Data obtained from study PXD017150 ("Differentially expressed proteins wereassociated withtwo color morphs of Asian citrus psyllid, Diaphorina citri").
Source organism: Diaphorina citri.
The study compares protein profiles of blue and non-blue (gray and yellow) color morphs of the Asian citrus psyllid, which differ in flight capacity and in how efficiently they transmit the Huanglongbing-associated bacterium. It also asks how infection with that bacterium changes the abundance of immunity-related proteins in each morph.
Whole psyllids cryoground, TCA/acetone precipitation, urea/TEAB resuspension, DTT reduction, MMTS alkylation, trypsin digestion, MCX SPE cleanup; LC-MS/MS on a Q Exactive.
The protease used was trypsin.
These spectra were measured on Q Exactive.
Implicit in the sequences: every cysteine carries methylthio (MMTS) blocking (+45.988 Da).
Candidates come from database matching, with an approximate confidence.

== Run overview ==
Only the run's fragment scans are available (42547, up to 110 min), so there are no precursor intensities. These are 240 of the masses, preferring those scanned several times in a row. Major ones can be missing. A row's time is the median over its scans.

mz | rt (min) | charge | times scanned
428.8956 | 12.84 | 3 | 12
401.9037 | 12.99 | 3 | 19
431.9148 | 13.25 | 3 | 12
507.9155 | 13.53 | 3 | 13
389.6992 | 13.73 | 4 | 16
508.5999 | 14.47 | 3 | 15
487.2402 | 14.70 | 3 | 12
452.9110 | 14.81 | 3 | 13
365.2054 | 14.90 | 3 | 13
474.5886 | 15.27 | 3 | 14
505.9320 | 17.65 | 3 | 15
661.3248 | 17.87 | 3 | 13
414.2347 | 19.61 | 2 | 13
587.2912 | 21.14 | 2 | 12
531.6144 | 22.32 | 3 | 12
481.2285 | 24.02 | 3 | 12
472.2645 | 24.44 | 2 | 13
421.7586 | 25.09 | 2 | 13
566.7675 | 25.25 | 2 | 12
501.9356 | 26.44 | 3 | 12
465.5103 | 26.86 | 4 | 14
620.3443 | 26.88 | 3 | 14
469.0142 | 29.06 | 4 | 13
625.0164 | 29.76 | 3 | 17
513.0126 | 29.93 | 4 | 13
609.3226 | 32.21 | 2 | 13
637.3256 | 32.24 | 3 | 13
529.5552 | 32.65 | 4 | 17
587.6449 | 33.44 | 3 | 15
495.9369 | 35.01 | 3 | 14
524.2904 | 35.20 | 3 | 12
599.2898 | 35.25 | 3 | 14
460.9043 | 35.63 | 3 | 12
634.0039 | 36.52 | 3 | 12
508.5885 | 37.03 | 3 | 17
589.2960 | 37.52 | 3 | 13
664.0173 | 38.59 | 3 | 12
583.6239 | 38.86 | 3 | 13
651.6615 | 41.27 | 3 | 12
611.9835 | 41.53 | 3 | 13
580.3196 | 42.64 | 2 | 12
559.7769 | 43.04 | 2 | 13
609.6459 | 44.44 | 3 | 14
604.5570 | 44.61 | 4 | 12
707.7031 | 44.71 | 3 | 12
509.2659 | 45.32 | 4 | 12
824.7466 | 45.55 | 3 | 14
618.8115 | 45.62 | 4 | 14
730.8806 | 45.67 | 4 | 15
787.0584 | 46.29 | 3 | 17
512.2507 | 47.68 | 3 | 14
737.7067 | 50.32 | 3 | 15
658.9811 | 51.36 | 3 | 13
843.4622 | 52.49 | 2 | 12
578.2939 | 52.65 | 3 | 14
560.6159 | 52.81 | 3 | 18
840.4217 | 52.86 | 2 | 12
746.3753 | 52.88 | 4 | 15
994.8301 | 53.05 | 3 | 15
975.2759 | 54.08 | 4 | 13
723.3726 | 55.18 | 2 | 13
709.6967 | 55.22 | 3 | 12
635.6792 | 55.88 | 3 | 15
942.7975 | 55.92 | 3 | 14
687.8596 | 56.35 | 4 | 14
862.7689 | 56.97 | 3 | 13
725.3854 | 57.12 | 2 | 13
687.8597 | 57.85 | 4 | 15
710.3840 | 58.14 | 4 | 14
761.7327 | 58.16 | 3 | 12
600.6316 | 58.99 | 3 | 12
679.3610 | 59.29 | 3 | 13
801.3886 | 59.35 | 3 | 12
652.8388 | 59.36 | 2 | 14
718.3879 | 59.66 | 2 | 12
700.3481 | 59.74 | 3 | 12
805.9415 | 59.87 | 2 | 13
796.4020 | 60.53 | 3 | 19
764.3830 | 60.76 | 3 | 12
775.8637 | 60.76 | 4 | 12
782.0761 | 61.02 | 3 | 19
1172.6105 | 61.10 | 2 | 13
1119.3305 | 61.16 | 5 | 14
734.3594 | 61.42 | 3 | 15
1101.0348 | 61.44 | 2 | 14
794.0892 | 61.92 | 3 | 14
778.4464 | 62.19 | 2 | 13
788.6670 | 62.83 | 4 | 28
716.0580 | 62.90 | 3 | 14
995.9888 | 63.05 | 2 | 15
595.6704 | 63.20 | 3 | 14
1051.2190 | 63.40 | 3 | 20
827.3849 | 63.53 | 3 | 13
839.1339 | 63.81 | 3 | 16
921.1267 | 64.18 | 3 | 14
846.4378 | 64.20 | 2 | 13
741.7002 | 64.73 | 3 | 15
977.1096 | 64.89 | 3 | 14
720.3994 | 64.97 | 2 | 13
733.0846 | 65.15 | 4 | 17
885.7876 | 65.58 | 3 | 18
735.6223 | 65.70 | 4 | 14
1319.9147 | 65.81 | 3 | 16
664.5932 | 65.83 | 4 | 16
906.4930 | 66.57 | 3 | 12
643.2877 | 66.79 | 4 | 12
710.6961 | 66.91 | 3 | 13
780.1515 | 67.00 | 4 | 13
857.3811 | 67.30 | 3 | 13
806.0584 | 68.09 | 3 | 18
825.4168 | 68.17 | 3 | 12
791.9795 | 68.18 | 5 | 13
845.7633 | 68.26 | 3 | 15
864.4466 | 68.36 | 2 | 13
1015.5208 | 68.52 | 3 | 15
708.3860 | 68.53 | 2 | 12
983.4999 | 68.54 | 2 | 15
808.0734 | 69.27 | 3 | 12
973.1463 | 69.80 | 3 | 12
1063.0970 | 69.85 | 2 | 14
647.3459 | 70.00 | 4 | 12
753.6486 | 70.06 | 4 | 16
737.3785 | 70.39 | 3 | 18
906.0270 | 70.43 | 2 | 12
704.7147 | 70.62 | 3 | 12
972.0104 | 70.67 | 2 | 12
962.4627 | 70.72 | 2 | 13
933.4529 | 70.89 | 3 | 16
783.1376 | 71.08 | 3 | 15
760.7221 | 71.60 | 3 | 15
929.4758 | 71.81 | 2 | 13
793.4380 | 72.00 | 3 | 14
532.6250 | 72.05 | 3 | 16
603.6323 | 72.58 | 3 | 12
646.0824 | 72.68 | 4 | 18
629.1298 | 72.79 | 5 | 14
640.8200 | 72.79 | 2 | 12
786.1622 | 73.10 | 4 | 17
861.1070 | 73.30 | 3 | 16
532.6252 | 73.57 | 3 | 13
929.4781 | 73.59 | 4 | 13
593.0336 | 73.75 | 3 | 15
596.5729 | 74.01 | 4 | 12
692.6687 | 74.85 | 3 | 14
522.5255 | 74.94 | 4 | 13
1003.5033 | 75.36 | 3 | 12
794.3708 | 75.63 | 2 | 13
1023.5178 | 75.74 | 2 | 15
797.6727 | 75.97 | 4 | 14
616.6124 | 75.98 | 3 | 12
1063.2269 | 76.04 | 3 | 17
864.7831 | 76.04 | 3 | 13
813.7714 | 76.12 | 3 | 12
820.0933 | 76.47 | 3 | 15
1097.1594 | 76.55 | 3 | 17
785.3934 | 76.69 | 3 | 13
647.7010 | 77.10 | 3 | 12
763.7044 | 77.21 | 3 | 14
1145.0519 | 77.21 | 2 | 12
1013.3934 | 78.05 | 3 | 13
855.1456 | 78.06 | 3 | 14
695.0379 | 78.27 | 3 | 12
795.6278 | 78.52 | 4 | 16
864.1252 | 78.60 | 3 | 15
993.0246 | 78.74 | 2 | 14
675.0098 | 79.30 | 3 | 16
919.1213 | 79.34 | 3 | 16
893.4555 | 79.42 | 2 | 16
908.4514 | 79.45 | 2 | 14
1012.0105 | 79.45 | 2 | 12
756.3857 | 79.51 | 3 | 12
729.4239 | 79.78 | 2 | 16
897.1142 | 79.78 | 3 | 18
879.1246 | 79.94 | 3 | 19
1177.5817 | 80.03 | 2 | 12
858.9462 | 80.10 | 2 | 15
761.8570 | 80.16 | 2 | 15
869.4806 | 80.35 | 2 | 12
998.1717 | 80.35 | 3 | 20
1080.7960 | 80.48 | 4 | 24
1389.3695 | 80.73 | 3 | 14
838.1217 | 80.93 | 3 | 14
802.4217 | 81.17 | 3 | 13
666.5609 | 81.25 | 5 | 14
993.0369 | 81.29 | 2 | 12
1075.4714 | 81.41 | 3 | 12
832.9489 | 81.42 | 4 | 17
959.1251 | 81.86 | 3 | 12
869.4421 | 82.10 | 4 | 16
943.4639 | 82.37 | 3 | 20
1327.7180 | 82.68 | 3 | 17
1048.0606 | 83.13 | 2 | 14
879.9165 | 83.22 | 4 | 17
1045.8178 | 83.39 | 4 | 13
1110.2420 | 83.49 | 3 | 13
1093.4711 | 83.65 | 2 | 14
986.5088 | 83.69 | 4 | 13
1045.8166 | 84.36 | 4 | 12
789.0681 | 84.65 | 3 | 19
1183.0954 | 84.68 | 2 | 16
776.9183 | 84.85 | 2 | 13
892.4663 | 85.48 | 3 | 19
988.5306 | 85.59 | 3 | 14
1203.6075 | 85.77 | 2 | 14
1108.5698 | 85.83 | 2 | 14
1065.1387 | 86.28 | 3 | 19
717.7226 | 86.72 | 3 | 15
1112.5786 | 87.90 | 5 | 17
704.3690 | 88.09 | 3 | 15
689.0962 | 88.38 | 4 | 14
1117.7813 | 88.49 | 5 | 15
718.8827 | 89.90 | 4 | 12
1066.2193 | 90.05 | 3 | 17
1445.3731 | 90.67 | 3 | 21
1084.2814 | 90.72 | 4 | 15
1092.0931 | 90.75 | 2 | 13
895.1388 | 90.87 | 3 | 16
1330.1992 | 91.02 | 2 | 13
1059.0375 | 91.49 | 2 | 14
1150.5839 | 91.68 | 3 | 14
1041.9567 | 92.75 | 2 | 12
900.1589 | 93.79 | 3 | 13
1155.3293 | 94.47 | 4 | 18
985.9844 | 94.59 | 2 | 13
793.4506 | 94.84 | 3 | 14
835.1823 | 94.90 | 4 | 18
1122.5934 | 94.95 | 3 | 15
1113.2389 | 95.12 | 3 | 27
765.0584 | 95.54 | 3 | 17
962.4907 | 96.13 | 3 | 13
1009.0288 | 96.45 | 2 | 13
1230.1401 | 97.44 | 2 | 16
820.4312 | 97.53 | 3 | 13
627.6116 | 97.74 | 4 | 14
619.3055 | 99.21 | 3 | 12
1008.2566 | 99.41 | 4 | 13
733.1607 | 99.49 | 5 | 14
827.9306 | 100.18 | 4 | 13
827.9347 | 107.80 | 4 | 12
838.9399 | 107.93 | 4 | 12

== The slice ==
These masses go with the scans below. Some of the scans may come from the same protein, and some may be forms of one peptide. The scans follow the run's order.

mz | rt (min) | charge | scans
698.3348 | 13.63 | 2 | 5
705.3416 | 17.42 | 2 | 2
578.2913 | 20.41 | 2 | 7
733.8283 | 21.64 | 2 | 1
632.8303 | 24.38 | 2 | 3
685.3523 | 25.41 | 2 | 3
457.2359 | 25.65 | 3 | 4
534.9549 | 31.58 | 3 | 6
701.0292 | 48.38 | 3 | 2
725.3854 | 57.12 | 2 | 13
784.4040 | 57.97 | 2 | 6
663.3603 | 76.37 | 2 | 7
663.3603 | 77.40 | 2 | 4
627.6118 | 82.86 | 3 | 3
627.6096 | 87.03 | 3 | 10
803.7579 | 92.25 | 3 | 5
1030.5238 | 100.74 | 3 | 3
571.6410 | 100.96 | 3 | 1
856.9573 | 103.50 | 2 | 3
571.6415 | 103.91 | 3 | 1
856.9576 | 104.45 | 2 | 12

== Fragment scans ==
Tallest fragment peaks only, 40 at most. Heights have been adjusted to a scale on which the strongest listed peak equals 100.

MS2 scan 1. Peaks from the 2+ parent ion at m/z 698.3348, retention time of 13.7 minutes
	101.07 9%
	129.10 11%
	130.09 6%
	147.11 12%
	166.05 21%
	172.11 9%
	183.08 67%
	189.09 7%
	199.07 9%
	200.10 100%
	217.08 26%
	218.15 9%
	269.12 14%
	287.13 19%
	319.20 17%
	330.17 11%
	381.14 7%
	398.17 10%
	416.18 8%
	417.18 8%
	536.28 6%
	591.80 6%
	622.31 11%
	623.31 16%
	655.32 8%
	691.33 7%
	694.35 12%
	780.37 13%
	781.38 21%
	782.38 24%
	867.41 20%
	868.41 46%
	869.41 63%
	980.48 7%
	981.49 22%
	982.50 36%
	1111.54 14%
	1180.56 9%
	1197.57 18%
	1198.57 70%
Candidate: AQSELSSASSETAK (99%)
What each peak is: imm. Q 101.07 | y1-H2O 129.10 | y1-NH3 130.09 | y1 147.11 | a2 172.11 | b2-NH3 183.08 | b2 200.10 | y2 218.15 | b3-H2O 269.12 | b3 287.13 | y3 319.20 | int(SEL) 330.17 | b4-H2O 398.17 | b4 416.18 | y6 622.31 | y8 780.37 | y9 867.41

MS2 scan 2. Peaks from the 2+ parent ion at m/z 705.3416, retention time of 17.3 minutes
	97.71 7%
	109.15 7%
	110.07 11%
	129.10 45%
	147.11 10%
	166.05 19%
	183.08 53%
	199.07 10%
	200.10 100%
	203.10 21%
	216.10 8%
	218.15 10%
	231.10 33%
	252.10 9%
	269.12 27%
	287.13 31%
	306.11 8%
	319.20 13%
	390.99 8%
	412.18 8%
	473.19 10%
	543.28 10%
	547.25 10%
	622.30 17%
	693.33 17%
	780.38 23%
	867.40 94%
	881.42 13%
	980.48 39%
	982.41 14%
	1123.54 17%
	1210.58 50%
Against scan 1, this peptide measures about 14.01 Da heavier. The peaks in common include scan 1's b2, b3, y1, y2, y3, y6, y8 and y9.
Candidate: AQSE[+14.0157]LSSASSETAK (90%)
What each peak is: y1-H2O 129.10 | y1 147.11 | b2-NH3 183.08 | b2 200.10 | int(SE[+14.0157]-CO) 203.10 | int(QS) 216.10 | y2 218.15 | int(SE[+14.0157]) 231.10 | b3-H2O 269.12 | b3 287.13 | y3 319.20 | b4-H2O 412.18 | b5 543.28 | y6 622.30 | y7 693.33 | y8 780.38 | y9 867.40 | y10 980.48 | y11 1123.54 | y12 1210.58

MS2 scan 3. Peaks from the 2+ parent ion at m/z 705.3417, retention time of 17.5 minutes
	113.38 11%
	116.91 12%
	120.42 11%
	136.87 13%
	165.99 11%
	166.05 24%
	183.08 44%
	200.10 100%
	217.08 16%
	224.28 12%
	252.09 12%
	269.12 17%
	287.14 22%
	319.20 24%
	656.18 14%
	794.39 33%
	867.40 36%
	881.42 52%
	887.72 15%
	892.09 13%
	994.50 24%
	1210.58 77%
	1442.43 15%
Candidate: AQSELSSASSE[+14.0157]TAK (35%); alternatively other (65%)
What each peak is: b2-NH3 183.08 | b2 200.10 | int(SE) 217.08 | b3-H2O 269.12 | b3 287.14 | y3 319.20 | y8 794.39 | y9 881.42 | y10 994.50 | y12 1210.58

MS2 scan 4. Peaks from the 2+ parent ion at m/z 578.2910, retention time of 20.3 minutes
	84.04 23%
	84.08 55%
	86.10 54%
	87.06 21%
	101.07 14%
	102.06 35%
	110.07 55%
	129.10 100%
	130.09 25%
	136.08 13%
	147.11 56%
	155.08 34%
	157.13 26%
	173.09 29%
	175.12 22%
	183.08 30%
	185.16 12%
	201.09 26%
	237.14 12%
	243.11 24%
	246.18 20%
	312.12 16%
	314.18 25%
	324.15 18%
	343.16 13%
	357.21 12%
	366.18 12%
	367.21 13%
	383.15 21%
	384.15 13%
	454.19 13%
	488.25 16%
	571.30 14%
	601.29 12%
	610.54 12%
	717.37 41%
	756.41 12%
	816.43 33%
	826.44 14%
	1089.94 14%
Candidate: not identified

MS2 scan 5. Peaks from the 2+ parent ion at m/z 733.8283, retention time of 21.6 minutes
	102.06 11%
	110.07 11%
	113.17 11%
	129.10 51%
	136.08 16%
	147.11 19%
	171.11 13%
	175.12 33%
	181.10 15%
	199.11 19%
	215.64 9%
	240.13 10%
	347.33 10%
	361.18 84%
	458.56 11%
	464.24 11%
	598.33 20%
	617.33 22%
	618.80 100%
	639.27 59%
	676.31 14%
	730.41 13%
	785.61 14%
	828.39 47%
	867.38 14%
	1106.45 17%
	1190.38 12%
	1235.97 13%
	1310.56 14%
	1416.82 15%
Candidate: DDNRVIDYN[+0.9840]GER (99%)
What each peak is: imm. E 102.06 | imm. Y 136.08 | y1 175.12 | y3 361.18 | y10^2 618.80 | y5 639.27 | y11^2 676.31 | b7 828.39 | y7 867.38

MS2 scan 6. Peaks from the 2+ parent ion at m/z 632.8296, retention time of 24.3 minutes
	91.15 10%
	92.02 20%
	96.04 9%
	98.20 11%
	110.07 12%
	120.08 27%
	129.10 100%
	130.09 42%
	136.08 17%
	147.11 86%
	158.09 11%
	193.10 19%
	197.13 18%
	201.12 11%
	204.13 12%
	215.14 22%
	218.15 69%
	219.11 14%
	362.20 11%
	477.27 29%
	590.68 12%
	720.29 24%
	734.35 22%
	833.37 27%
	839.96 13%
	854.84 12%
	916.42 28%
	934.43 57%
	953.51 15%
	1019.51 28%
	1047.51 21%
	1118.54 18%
Candidate: FADRDDITIAK (99%)
What each peak is: imm. F 120.08 | y1-H2O 129.10 | y1-NH3 130.09 | y1 147.11 | int(IT-H2O) 197.13 | y2-NH3 201.12 | int(IT) 215.14 | y2 218.15 | b2 219.11 | b6 720.29 | b7 833.37 | b8-H2O 916.42 | b8 934.43 | a9 1019.51 | b9 1047.51 | b10 1118.54

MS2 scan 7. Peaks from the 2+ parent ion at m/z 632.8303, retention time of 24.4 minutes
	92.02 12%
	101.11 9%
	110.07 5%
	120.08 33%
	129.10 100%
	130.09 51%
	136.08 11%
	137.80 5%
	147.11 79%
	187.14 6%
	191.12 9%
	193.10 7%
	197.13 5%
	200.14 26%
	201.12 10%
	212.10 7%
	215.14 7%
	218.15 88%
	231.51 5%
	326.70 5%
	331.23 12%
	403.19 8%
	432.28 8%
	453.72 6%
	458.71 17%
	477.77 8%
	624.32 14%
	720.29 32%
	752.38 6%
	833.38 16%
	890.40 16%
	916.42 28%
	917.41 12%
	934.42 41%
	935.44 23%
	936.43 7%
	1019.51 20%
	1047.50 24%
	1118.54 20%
Same precursor as scan 6 and at about the same time. Shared peaks include that scan's b6, b7, b8, b9, b10, y1 and y2.
Candidate: FADRDDITIAK (99%)
What each peak is: imm. K 101.11 | imm. F 120.08 | y1-H2O 129.10 | y1-NH3 130.09 | y1 147.11 | int(IT-CO) 187.14 | a2 191.12 | int(IT-H2O) 197.13 | y2-H2O 200.14 | y2-NH3 201.12 | int(IT) 215.14 | y2 218.15 | y3 331.23 | y4 432.28 | b8-H2O^2 458.71 | p-NH3^2 624.32 | b6 720.29 | b7 833.38 | b8-H2O 916.42 | b8-NH3 917.41 | b8 934.42 | a9 1019.51 | b9 1047.50 | b10 1118.54

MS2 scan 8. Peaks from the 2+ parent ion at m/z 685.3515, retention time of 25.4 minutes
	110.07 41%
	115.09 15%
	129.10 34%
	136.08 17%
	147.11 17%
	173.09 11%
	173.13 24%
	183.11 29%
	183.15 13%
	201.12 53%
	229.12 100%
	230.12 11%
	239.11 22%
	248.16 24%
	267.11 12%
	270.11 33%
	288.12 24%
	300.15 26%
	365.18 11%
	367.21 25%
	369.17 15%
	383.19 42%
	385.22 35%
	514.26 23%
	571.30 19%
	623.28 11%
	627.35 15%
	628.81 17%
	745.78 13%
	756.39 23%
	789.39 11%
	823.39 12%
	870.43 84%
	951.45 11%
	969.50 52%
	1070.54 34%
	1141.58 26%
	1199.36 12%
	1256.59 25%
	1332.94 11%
Candidate: IDATVNELEHTK (99%)
What each peak is: imm. H 110.07 | y1-H2O 129.10 | y1 147.11 | int(AT) 173.09 | a2 201.12 | b2 229.12 | int(HT) 239.11 | y2 248.16 | int(EH) 267.11 | int(DAT-H2O) 270.11 | int(DAT) 288.12 | b3 300.15 | y3-H2O 367.21 | b4-H2O 383.19 | y3 385.22 | y4 514.26 | y10^2 571.30 | y5 627.35 | y11^2 628.81 | y6 756.39 | y7 870.43 | y8 969.50 | y9 1070.54 | y10 1141.58 | y11 1256.59

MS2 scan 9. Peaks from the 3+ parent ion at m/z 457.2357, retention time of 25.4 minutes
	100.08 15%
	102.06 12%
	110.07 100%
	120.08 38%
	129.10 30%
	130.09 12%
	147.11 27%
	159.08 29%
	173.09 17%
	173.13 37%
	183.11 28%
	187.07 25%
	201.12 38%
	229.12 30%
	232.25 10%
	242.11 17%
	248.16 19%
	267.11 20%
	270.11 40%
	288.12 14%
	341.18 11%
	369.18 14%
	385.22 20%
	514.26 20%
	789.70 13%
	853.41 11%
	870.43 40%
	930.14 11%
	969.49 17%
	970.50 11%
The same neutral mass as scan 8, in a different charge state and at about the same time. The peaks in common include scan 8's b2, y1, y2, y3, y4, y7 and y8.
Candidate: IDATVNELEHTK (99%)
What each peak is: imm. E 102.06 | imm. H 110.07 | y1-H2O 129.10 | y1-NH3 130.09 | y1 147.11 | int(DA-CO) 159.08 | int(AT) 173.09 | int(DA) 187.07 | a2 201.12 | b2 229.12 | y2 248.16 | int(EH) 267.11 | int(DAT-H2O) 270.11 | int(DAT) 288.12 | y3 385.22 | y4 514.26 | y7-NH3 853.41 | y7 870.43 | y8 969.49

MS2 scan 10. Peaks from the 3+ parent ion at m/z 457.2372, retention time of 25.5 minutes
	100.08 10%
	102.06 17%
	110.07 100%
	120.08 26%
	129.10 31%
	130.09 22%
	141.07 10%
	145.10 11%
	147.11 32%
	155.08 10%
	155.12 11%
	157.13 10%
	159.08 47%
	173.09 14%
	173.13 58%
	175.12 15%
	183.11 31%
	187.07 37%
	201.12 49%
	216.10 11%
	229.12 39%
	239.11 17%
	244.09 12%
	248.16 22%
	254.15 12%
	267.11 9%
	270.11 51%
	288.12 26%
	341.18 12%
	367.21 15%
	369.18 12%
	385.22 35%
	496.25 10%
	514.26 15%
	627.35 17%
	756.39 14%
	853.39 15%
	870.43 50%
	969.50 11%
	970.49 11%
The same neutral mass as scan 8, in a different charge state and at about the same time. Shared peaks include scan 8's y1, y2, y3, y4, y5, y6, y7 and y8.
Candidate: IDATVNELEHTK (99%)
What each peak is: imm. E 102.06 | imm. H 110.07 | y1-H2O 129.10 | y1-NH3 130.09 | int(AT-CO) 145.10 | y1 147.11 | int(AT-H2O) 155.08 | int(DA-CO) 159.08 | int(AT) 173.09 | int(DA) 187.07 | a2 201.12 | int(NE-CO) 216.10 | b2 229.12 | int(HT) 239.11 | int(NE) 244.09 | y2 248.16 | int(EH) 267.11 | int(DAT-H2O) 270.11 | int(DAT) 288.12 | y3-H2O 367.21 | y3 385.22 | y4-H2O 496.25 | y4 514.26 | y5 627.35 | y6 756.39 | y7 870.43 | y8 969.50 | y8 13C 970.49

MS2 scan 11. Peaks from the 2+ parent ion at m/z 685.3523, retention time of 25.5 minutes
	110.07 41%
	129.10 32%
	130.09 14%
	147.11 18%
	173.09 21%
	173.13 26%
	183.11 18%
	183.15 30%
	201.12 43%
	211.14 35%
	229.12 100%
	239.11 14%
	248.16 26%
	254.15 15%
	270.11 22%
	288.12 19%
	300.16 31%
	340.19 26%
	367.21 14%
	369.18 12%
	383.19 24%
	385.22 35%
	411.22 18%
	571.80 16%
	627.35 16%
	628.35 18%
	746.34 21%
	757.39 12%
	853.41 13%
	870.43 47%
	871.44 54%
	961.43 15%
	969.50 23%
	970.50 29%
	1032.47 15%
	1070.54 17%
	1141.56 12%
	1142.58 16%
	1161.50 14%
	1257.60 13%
Same neutral mass as scan 10, in a different charge state and at about the same time. Shared peaks include that scan's b2, y1, y2, y3, y5, y7 and y8.
Candidate: IDATVNELEHTK (99%)
What each peak is: imm. H 110.07 | y1-H2O 129.10 | y1-NH3 130.09 | y1 147.11 | int(AT) 173.09 | a2 201.12 | b2 229.12 | int(HT) 239.11 | y2 248.16 | int(DAT-H2O) 270.11 | int(DAT) 288.12 | b3 300.16 | y3-H2O 367.21 | b4-H2O 383.19 | y3 385.22 | y5 627.35 | y7-NH3 853.41 | y7 870.43 | y8 969.50 | y9 1070.54 | y10 1141.56

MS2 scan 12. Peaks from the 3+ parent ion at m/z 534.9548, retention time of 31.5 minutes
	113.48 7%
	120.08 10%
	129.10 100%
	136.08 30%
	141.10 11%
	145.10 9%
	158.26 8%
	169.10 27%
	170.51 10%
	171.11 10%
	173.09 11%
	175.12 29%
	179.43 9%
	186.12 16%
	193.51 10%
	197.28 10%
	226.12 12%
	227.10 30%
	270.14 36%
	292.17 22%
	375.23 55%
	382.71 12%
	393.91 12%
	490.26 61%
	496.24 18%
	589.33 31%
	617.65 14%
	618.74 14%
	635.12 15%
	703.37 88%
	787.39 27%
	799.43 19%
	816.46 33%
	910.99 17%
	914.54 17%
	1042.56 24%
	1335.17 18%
Candidate: YKPATPEINVDTVR (98%)
What each peak is: imm. Y 136.08 | int(PA-CO) 141.10 | int(AT-CO) 145.10 | int(PA) 169.10 | int(AT) 173.09 | y1 175.12 | int(PE) 227.10 | int(PAT) 270.14 | b2 292.17 | y3 375.23 | y4 490.26 | int(PATPE) 496.24 | y5 589.33 | y6 703.37 | b7 787.39 | y7-NH3 799.43 | y7 816.46 | y9 1042.56

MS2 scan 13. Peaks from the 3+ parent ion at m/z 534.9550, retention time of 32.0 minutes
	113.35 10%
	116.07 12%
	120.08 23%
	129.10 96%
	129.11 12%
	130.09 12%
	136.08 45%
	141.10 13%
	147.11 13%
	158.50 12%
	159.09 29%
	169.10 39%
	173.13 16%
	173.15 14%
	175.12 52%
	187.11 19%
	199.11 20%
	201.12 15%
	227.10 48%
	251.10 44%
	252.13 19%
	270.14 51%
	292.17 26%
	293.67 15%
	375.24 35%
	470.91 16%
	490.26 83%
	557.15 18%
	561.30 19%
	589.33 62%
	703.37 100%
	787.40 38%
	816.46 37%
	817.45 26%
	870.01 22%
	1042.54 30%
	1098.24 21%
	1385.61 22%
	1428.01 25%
Same precursor as scan 12 and at about the same time. The peaks in common include that scan's b7, y1, y3, y4, y5, y6, y7 and y9.
Candidate: YKPATPEINVDTVR (99%)
What each peak is: imm. Y 136.08 | int(PA-CO) 141.10 | int(PA) 169.10 | int(TV-CO) 173.13 | y1 175.12 | int(TP) 199.11 | int(TV) 201.12 | int(PE) 227.10 | int(PAT-H2O) 252.13 | int(PAT) 270.14 | b2 292.17 | y3 375.24 | y4 490.26 | b5 561.30 | y5 589.33 | y6 703.37 | b7 787.40 | y7 816.46 | y9 1042.54

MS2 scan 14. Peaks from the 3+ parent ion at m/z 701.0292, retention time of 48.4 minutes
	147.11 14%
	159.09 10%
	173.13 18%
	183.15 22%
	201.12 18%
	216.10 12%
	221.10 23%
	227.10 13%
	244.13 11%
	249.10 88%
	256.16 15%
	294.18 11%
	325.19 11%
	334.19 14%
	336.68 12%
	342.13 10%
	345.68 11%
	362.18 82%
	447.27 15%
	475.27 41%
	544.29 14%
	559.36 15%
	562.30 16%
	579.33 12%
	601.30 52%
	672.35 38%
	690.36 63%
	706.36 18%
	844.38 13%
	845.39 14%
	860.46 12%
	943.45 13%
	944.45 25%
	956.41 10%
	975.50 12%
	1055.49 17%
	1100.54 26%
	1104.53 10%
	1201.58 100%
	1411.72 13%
Candidate: [-17.0265]-QHLLSQPLPEDWDKNAVK (99%)
What each peak is: y1 147.11 | imm. W 159.09 | int(LS-CO) 173.13 | int(LS) 201.12 | int(SQ) 216.10 | a2 221.10 | int(PE) 227.10 | int(DK) 244.13 | b2 249.10 | a3 334.19 | b6-H2O^2 336.68 | int(PED) 342.13 | b6^2 345.68 | b3 362.18 | a4 447.27 | b4 475.27 | b5-H2O 544.29 | y5 559.36 | b5 562.30 | y10^2 601.30 | b6-H2O 672.35 | b6 690.36 | y12^2 706.36 | y7 860.46 | y9 1104.53 | y10 1201.58 | y12 1411.72

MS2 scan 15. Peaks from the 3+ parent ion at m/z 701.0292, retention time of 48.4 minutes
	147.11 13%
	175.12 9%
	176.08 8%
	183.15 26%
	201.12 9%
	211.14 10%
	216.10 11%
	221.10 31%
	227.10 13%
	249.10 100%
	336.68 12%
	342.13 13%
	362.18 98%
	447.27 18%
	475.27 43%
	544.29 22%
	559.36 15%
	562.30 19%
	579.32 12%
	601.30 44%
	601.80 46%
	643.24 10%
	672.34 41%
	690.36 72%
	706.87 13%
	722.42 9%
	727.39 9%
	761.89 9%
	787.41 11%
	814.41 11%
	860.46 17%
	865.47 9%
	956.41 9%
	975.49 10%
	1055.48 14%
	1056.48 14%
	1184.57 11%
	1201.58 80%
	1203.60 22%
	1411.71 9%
The same precursor as scan 14 and at about the same time. The peaks in common include scan 14's b4, b5, b6, y1, y5, y7, y10 and y10^2.
Candidate: [-17.0265]-QHLLSQPLPEDWDKNAVK (99%)
What each peak is: y1 147.11 | int(PL-CO) 183.15 | int(LS) 201.12 | int(PL) 211.14 | int(SQ) 216.10 | a2 221.10 | int(PE) 227.10 | b2 249.10 | b6-H2O^2 336.68 | int(PED) 342.13 | b3 362.18 | a4 447.27 | b4 475.27 | b5-H2O 544.29 | y5 559.36 | b5 562.30 | y10^2 601.30 | y10^2 13C 601.80 | int(PEDWD) 643.24 | b6-H2O 672.34 | b6 690.36 | y13-NH3^2 761.89 | b7 787.41 | y7 860.46 | y8 975.49 | y10 1201.58

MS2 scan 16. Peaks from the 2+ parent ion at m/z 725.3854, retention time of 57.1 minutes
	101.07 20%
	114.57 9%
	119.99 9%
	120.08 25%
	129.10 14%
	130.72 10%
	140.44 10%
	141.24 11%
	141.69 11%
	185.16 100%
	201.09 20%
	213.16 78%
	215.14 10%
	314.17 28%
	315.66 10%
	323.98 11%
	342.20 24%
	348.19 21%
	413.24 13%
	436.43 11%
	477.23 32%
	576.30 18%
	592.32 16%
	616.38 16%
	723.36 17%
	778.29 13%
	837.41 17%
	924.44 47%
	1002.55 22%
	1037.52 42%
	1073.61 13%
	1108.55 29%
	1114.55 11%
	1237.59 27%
Candidate: VLEALSNFVESGGK (99%)
What each peak is: imm. F 120.08 | y1-H2O 129.10 | a2 185.16 | int(EA) 201.09 | b2 213.16 | int(LEA) 314.17 | b3 342.20 | y4 348.19 | b4 413.24 | y5 477.23 | y6 576.30 | y7 723.36 | y8 837.41 | y9 924.44 | y10 1037.52 | y11 1108.55 | y12 1237.59

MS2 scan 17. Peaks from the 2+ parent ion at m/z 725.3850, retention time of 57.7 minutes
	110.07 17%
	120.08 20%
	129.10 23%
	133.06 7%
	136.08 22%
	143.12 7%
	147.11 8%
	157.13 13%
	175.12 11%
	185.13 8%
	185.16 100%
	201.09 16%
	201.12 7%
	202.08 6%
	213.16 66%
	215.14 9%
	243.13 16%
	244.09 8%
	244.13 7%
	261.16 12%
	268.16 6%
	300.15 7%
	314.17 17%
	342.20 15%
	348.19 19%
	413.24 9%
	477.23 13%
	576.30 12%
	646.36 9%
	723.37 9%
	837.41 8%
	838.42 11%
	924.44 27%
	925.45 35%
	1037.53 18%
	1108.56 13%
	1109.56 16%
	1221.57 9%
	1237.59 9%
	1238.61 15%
The same precursor as scan 16. Shared peaks include scan 16's y4, y5, y6, y7, y8, y9, y10 and y11.
Candidate: VLEALSNFVESGGK (99%)
What each peak is: imm. F 120.08 | y1-H2O 129.10 | y1 147.11 | int(AL-CO) 157.13 | int(AL) 185.13 | a2 185.16 | int(EA) 201.09 | int(LS) 201.12 | int(SN) 202.08 | b2 213.16 | int(LE-CO) 215.14 | int(LE) 243.13 | y3-NH3 244.13 | y3 261.16 | int(LEA) 314.17 | b3 342.20 | y4 348.19 | b4 413.24 | y5 477.23 | y6 576.30 | y7 723.37 | y8 837.41 | y9 924.44 | y10 1037.53 | y11 1108.56 | y11 13C 1109.56

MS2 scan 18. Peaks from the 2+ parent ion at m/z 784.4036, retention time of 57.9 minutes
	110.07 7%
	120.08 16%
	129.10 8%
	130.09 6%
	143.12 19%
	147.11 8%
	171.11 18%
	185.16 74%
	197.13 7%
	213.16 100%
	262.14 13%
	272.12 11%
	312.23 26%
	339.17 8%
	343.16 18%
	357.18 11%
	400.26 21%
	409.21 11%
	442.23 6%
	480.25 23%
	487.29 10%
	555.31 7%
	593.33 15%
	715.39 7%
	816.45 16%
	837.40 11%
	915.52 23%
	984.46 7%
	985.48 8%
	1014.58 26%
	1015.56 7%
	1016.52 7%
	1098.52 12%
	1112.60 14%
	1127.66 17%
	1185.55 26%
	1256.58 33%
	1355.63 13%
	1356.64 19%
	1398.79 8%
Candidate: VLVASNFDEIAFDK (99%)
What each peak is: imm. F 120.08 | y1-H2O 129.10 | y1-NH3 130.09 | int(VA-CO) 143.12 | y1 147.11 | int(VA) 171.11 | a2 185.16 | b2 213.16 | y2 262.14 | b3 312.23 | y3 409.21 | y4 480.25 | y5 593.33 | y7 837.40 | y8 984.46 | y9 1098.52 | y10 1185.55 | y11 1256.58 | y12 1355.63 | y12 13C 1356.64

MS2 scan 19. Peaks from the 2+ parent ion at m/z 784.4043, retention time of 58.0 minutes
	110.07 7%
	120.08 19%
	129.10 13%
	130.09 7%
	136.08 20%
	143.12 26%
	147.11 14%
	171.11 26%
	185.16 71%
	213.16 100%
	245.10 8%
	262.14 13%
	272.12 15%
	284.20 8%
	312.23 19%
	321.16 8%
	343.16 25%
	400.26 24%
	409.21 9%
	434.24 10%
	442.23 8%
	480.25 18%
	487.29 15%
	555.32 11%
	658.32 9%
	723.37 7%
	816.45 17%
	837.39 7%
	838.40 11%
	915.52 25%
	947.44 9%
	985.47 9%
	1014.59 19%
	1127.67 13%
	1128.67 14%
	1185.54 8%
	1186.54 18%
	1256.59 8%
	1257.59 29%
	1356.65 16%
The same precursor as scan 18 and at about the same time. Recurring here: scan 18's b3, y1, y2, y3, y4, y7, y10 and y11.
Candidate: VLVASNFDEIAFDK (99%)
What each peak is: imm. F 120.08 | y1-H2O 129.10 | y1-NH3 130.09 | int(VA-CO) 143.12 | y1 147.11 | int(VA) 171.11 | a2 185.16 | b2 213.16 | y2 262.14 | int(LVA) 284.20 | b3 312.23 | y3 409.21 | y4 480.25 | y7 837.39 | y10 1185.54 | y11 1256.59

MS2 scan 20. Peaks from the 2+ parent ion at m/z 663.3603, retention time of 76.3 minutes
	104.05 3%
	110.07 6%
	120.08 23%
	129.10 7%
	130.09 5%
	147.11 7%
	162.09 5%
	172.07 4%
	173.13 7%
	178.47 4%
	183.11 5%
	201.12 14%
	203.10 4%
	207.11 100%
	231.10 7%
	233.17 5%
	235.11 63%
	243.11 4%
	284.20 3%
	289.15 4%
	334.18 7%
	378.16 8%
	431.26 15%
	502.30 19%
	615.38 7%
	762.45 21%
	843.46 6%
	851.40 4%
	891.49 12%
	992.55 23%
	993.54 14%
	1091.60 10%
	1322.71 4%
Candidate: SFVTEFLAGNLK (99%)
What each peak is: imm. F 120.08 | y1-H2O 129.10 | y1-NH3 130.09 | y1 147.11 | int(GN) 172.07 | int(VT-CO) 173.13 | int(VT-H2O) 183.11 | int(VT) 201.12 | int(TE-CO) 203.10 | a2 207.11 | int(TE) 231.10 | b2 235.11 | int(AGN) 243.11 | b3 334.18 | int(TEF) 378.16 | y4 431.26 | y5 502.30 | y6 615.38 | y7 762.45 | y8 891.49 | y9 992.55 | y10 1091.60

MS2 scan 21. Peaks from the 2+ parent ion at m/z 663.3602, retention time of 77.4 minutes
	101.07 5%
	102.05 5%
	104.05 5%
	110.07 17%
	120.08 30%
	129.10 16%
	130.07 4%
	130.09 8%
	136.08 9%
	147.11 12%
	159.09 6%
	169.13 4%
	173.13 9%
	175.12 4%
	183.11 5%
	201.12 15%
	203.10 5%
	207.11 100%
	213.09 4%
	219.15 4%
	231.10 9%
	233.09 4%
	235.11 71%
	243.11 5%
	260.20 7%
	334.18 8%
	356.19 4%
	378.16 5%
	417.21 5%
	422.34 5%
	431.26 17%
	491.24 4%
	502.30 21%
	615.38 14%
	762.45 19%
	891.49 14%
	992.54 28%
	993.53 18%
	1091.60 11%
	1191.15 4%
The same precursor as scan 20. Shared peaks include that scan's y1, y4, y5, y6, y7, y8, y9 and y10.
Candidate: SFVTEFLAGNLK (99%)
What each peak is: imm. E 102.05 | imm. F 120.08 | y1-H2O 129.10 | y1-NH3 130.09 | y1 147.11 | int(VT-CO) 173.13 | int(VT-H2O) 183.11 | int(VT) 201.12 | int(TE-CO) 203.10 | a2 207.11 | int(TE-H2O) 213.09 | int(TE) 231.10 | b2 235.11 | int(AGN) 243.11 | y2 260.20 | b3 334.18 | int(LAGN) 356.19 | int(TEF) 378.16 | b4-H2O 417.21 | y4 431.26 | y5 502.30 | y6 615.38 | y7 762.45 | y8 891.49 | y9 992.54 | y10 1091.60

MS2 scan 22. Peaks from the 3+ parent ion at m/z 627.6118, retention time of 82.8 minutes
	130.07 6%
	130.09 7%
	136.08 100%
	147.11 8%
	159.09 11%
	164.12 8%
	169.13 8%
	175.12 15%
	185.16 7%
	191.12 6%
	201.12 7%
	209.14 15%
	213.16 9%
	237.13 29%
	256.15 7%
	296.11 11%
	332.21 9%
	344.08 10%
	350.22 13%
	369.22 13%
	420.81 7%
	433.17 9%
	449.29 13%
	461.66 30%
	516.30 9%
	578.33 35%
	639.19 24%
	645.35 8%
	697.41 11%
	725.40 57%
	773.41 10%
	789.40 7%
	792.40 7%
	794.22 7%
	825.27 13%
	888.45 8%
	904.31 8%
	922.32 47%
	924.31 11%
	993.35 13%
Candidate: HVLVEFYAPWCGHCK (99%)
What each peak is: y1-NH3 130.09 | imm. Y 136.08 | y1 147.11 | imm. W 159.09 | int(VL-CO) 185.16 | a2 209.14 | int(VL) 213.16 | b2 237.13 | y2 296.11 | b3-H2O 332.21 | int(CGH) 344.08 | b3 350.22 | y3 433.17 | b4 449.29 | y7^2 461.66 | b5 578.33 | y5 639.19 | a6 697.41 | b6 725.40 | y6 825.27 | b7 888.45 | y7 922.32 | y8 993.35

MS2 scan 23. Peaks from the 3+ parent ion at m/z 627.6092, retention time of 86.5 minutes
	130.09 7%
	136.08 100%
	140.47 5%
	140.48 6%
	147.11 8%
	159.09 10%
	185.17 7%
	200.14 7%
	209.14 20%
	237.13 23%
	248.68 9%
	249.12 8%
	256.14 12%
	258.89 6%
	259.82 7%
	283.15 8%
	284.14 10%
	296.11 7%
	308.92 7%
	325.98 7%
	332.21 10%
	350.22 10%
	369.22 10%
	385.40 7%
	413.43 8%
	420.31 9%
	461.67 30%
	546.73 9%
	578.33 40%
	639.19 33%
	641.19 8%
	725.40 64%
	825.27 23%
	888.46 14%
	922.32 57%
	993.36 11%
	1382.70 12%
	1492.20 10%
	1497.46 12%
Same precursor as scan 22, but 4 min later. Shared peaks include scan 22's b7, y1, y2, y5, y6, y7, y7^2 and y8.
Candidate: HVLVEFYAPWCGHCK (99%)
What each peak is: y1-NH3 130.09 | imm. Y 136.08 | y1 147.11 | imm. W 159.09 | a2 209.14 | b2 237.13 | int(PW-CO) 256.14 | int(PW) 284.14 | y2 296.11 | b3-H2O 332.21 | b3 350.22 | y7^2 461.67 | b5 578.33 | y5 639.19 | b6 725.40 | y6 825.27 | b7 888.46 | y7 922.32 | y8 993.36

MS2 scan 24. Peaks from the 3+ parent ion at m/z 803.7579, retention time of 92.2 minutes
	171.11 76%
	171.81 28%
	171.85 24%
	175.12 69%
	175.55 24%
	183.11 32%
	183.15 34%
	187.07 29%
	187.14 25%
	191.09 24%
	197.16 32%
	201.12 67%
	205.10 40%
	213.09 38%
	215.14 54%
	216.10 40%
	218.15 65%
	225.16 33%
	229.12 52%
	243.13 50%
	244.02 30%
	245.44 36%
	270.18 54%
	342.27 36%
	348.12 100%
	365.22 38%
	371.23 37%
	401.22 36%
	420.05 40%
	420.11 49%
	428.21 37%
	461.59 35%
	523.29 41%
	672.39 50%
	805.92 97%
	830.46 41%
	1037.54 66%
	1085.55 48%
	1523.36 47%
Candidate: no confident match

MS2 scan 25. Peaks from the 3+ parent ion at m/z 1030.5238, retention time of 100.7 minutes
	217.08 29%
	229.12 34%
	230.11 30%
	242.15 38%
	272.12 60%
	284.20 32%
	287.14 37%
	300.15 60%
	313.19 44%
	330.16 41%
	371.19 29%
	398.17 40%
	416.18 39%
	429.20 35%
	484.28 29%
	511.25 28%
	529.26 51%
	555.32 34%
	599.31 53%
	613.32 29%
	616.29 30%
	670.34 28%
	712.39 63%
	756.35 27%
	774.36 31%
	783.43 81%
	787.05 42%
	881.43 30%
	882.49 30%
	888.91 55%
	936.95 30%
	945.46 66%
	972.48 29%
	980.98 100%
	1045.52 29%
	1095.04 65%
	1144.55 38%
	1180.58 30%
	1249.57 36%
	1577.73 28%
Candidate: AQSELSSASSETAKAEAQIAVEVAEALVAAAS (90%)
What each peak is: int(SE) 217.08 | int(VE) 229.12 | y3-H2O 230.11 | int(QI) 242.15 | int(AEA) 272.12 | int(IAV) 284.20 | b3 287.14 | int(AVE) 300.15 | int(AQI) 313.19 | int(SEL) 330.16 | int(VAEA) 371.19 | b4-H2O 398.17 | b4 416.18 | int(EVAE) 429.20 | b5-H2O 511.25 | b5 529.26 | b6 616.29 | b8-H2O 756.35 | b8 774.36 | b18^2 888.91 | b19-NH3^2 936.95 | b19^2 945.46 | b20^2 980.98 | b22^2 1095.04 | b16 1577.73

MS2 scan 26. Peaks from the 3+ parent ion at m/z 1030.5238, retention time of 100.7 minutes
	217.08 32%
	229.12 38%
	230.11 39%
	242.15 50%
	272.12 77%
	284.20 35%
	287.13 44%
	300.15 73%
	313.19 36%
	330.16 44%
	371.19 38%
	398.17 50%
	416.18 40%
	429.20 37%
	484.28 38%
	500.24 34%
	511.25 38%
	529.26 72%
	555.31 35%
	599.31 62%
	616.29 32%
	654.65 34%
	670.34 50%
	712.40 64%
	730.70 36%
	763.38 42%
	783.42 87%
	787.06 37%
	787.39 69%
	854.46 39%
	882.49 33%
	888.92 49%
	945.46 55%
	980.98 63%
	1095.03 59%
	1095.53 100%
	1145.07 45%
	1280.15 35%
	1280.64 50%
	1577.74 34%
Same precursor as scan 25 and at about the same time. The peaks in common include scan 25's b4, b5, b6, b16, b18^2, b19^2, b20^2 and b22^2.
Candidate: AQSELSSASSETAKAEAQIAVEVAEALVAAAS (90%)
What each peak is: y3-H2O 230.11 | int(VAA) 242.15 | int(AEA) 272.12 | int(IAV) 284.20 | b3 287.13 | int(AVE) 300.15 | int(AQI) 313.19 | int(SEL) 330.16 | int(VAEA) 371.19 | b4-H2O 398.17 | b4 416.18 | int(EVAE) 429.20 | b5-H2O 511.25 | b5 529.26 | b6 616.29 | b18^2 888.92 | b19^2 945.46 | b20^2 980.98 | b22^2 1095.03 | b22^2 13C 1095.53 | b16 1577.74

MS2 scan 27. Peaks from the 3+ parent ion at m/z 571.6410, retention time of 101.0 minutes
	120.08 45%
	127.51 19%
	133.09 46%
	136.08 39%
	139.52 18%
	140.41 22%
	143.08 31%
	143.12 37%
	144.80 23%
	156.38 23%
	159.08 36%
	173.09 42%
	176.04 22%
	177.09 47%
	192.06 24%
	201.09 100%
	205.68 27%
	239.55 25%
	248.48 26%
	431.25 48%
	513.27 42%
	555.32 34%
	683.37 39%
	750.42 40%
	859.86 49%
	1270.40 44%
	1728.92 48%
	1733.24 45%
Candidate: AEAQIAVEVAEALVAAAS (60%); alternatively other (40%)
What each peak is: y2-H2O 159.08 | a2 173.09 | y2 177.09 | b2 201.09 | b5 513.27 | b7 683.37

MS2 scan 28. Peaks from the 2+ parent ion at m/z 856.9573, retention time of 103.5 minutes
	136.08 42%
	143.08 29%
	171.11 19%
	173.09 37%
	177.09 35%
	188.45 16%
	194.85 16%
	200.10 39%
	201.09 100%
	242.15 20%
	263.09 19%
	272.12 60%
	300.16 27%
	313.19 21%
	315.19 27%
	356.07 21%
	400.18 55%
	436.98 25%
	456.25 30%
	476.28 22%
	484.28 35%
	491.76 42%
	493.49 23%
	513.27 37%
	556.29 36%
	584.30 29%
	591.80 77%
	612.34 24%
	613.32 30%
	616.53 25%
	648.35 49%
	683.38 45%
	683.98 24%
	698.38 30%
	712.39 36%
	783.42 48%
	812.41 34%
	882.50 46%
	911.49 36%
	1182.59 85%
Candidate: AEAQIAVEVAEALVAAAS (99%)
What each peak is: a2 173.09 | y2 177.09 | b2 201.09 | int(VAA) 242.15 | b3 272.12 | int(AVE) 300.16 | int(AQI) 313.19 | b4 400.18 | b5 513.27 | b6 584.30 | b7 683.38 | b8 812.41 | b9 911.49 | b12 1182.59

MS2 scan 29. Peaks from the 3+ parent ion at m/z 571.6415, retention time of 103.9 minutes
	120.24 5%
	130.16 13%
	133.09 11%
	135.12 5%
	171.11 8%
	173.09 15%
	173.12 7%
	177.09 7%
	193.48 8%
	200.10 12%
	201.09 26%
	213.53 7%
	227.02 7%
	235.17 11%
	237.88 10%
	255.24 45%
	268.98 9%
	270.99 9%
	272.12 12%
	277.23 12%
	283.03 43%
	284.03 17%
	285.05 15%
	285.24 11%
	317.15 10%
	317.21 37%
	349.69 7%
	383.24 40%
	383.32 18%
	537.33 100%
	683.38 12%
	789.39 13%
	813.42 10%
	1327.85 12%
Same neutral mass as scan 28, in a different charge state and at about the same time. Recurring here: scan 28's b2, b3, b7 and y2.
Candidate: AEAQIAVEVAEALVAAAS (60%); alternatively other (40%)
What each peak is: a2 173.09 | y2 177.09 | b2 201.09 | b3 272.12 | b7 683.38

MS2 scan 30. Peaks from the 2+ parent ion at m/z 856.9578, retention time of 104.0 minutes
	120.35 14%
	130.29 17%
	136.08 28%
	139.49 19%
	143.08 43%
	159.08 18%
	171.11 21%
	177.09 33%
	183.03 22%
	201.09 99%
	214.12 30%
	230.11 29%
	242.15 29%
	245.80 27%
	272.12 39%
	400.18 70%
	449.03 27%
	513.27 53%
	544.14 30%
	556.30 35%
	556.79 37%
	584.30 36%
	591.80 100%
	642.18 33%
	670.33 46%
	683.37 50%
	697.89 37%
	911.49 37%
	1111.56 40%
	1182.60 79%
The same precursor as scan 28. The peaks in common include that scan's b3, b4, b5, b6, b7, b9, b12 and y2.
Candidate: AEAQIAVEVAEALVAAAS (99%)
What each peak is: int(AA) 143.08 | y2-H2O 159.08 | int(AV) 171.11 | y2 177.09 | b2 201.09 | int(AAA) 214.12 | y3-H2O 230.11 | int(QI) 242.15 | b3 272.12 | b4 400.18 | b5 513.27 | b6 584.30 | b7 683.37 | b9 911.49 | b11 1111.56 | b12 1182.60

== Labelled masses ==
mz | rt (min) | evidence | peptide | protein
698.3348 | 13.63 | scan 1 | AQSELSSASSETAK | ATP synthase F(1) complex subunit delta, mitochondrial (A0A1S3D4R1)
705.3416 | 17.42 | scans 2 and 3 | AQSE[+14.0157]LSSASSETAK | ATP synthase F(1) complex subunit delta, mitochondrial (A0A1S3D4R1)
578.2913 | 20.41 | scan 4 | no label | -
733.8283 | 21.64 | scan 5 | DDNRVIDYN[+0.9840]GER | protein disulfide-isomerase (A0A3Q0J1G5)
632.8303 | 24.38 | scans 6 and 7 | FADRDDITIAK | protein disulfide-isomerase (A0A3Q0J1G5)
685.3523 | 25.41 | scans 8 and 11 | IDATVNELEHTK | protein disulfide-isomerase (A0A3Q0J1G5)
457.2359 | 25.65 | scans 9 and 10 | IDATVNELEHTK | protein disulfide-isomerase (A0A3Q0J1G5)
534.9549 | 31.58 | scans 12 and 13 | YKPATPEINVDTVR | protein disulfide-isomerase (A0A3Q0J1G5)
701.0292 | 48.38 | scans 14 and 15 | [-17.0265]-QHLLSQPLPEDWDKNAVK | protein disulfide-isomerase (A0A3Q0J1G5)
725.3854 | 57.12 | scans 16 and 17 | VLEALSNFVESGGK | protein disulfide-isomerase (A0A3Q0J1G5)
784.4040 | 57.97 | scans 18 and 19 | VLVASNFDEIAFDK | protein disulfide-isomerase (A0A3Q0J1G5)
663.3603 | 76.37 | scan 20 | SFVTEFLAGNLK | protein disulfide-isomerase (A0A3Q0J1G5)
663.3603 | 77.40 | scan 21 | SFVTEFLAGNLK | protein disulfide-isomerase (A0A3Q0J1G5)
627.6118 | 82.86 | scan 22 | HVLVEFYAPWCGHCK | protein disulfide-isomerase (A0A3Q0J1G5)
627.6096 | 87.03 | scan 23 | HVLVEFYAPWCGHCK | protein disulfide-isomerase (A0A3Q0J1G5)
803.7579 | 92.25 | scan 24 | no label | -
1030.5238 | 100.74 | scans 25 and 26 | AQSELSSASSETAKAEAQIAVEVAEALVAAAS | ATP synthase F(1) complex subunit delta, mitochondrial (A0A1S3D4R1)
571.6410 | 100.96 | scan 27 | AEAQIAVEVAEALVAAAS (uncertain) | ATP synthase F(1) complex subunit delta, mitochondrial (A0A1S3D4R1), if the peptide is right
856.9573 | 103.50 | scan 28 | AEAQIAVEVAEALVAAAS | ATP synthase F(1) complex subunit delta, mitochondrial (A0A1S3D4R1)
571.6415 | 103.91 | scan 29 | AEAQIAVEVAEALVAAAS (uncertain) | ATP synthase F(1) complex subunit delta, mitochondrial (A0A1S3D4R1), if the peptide is right
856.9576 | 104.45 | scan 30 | AEAQIAVEVAEALVAAAS | ATP synthase F(1) complex subunit delta, mitochondrial (A0A1S3D4R1)

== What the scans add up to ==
- Scans 1, 2, 25, 26, 28 and 30: 3 peptides of ATP synthase F(1) complex subunit delta, mitochondrial (LOC103511460, A0A1S3D4R1). These scans cover residues 173-204 of its 204 residues. Scans 3, 27 and 29 may belong here too.
- Scans 5, 6, 7, 8, 9, 10, 11, 12, 13, 14, 15, 16, 17, 18, 19, 20, 21, 22 and 23: 9 peptides of protein disulfide-isomerase (LOC103513225, A0A3Q0J1G5). These scans cover residues 21-78, 81-95, 108-130 and 143-168 of its 197 residues.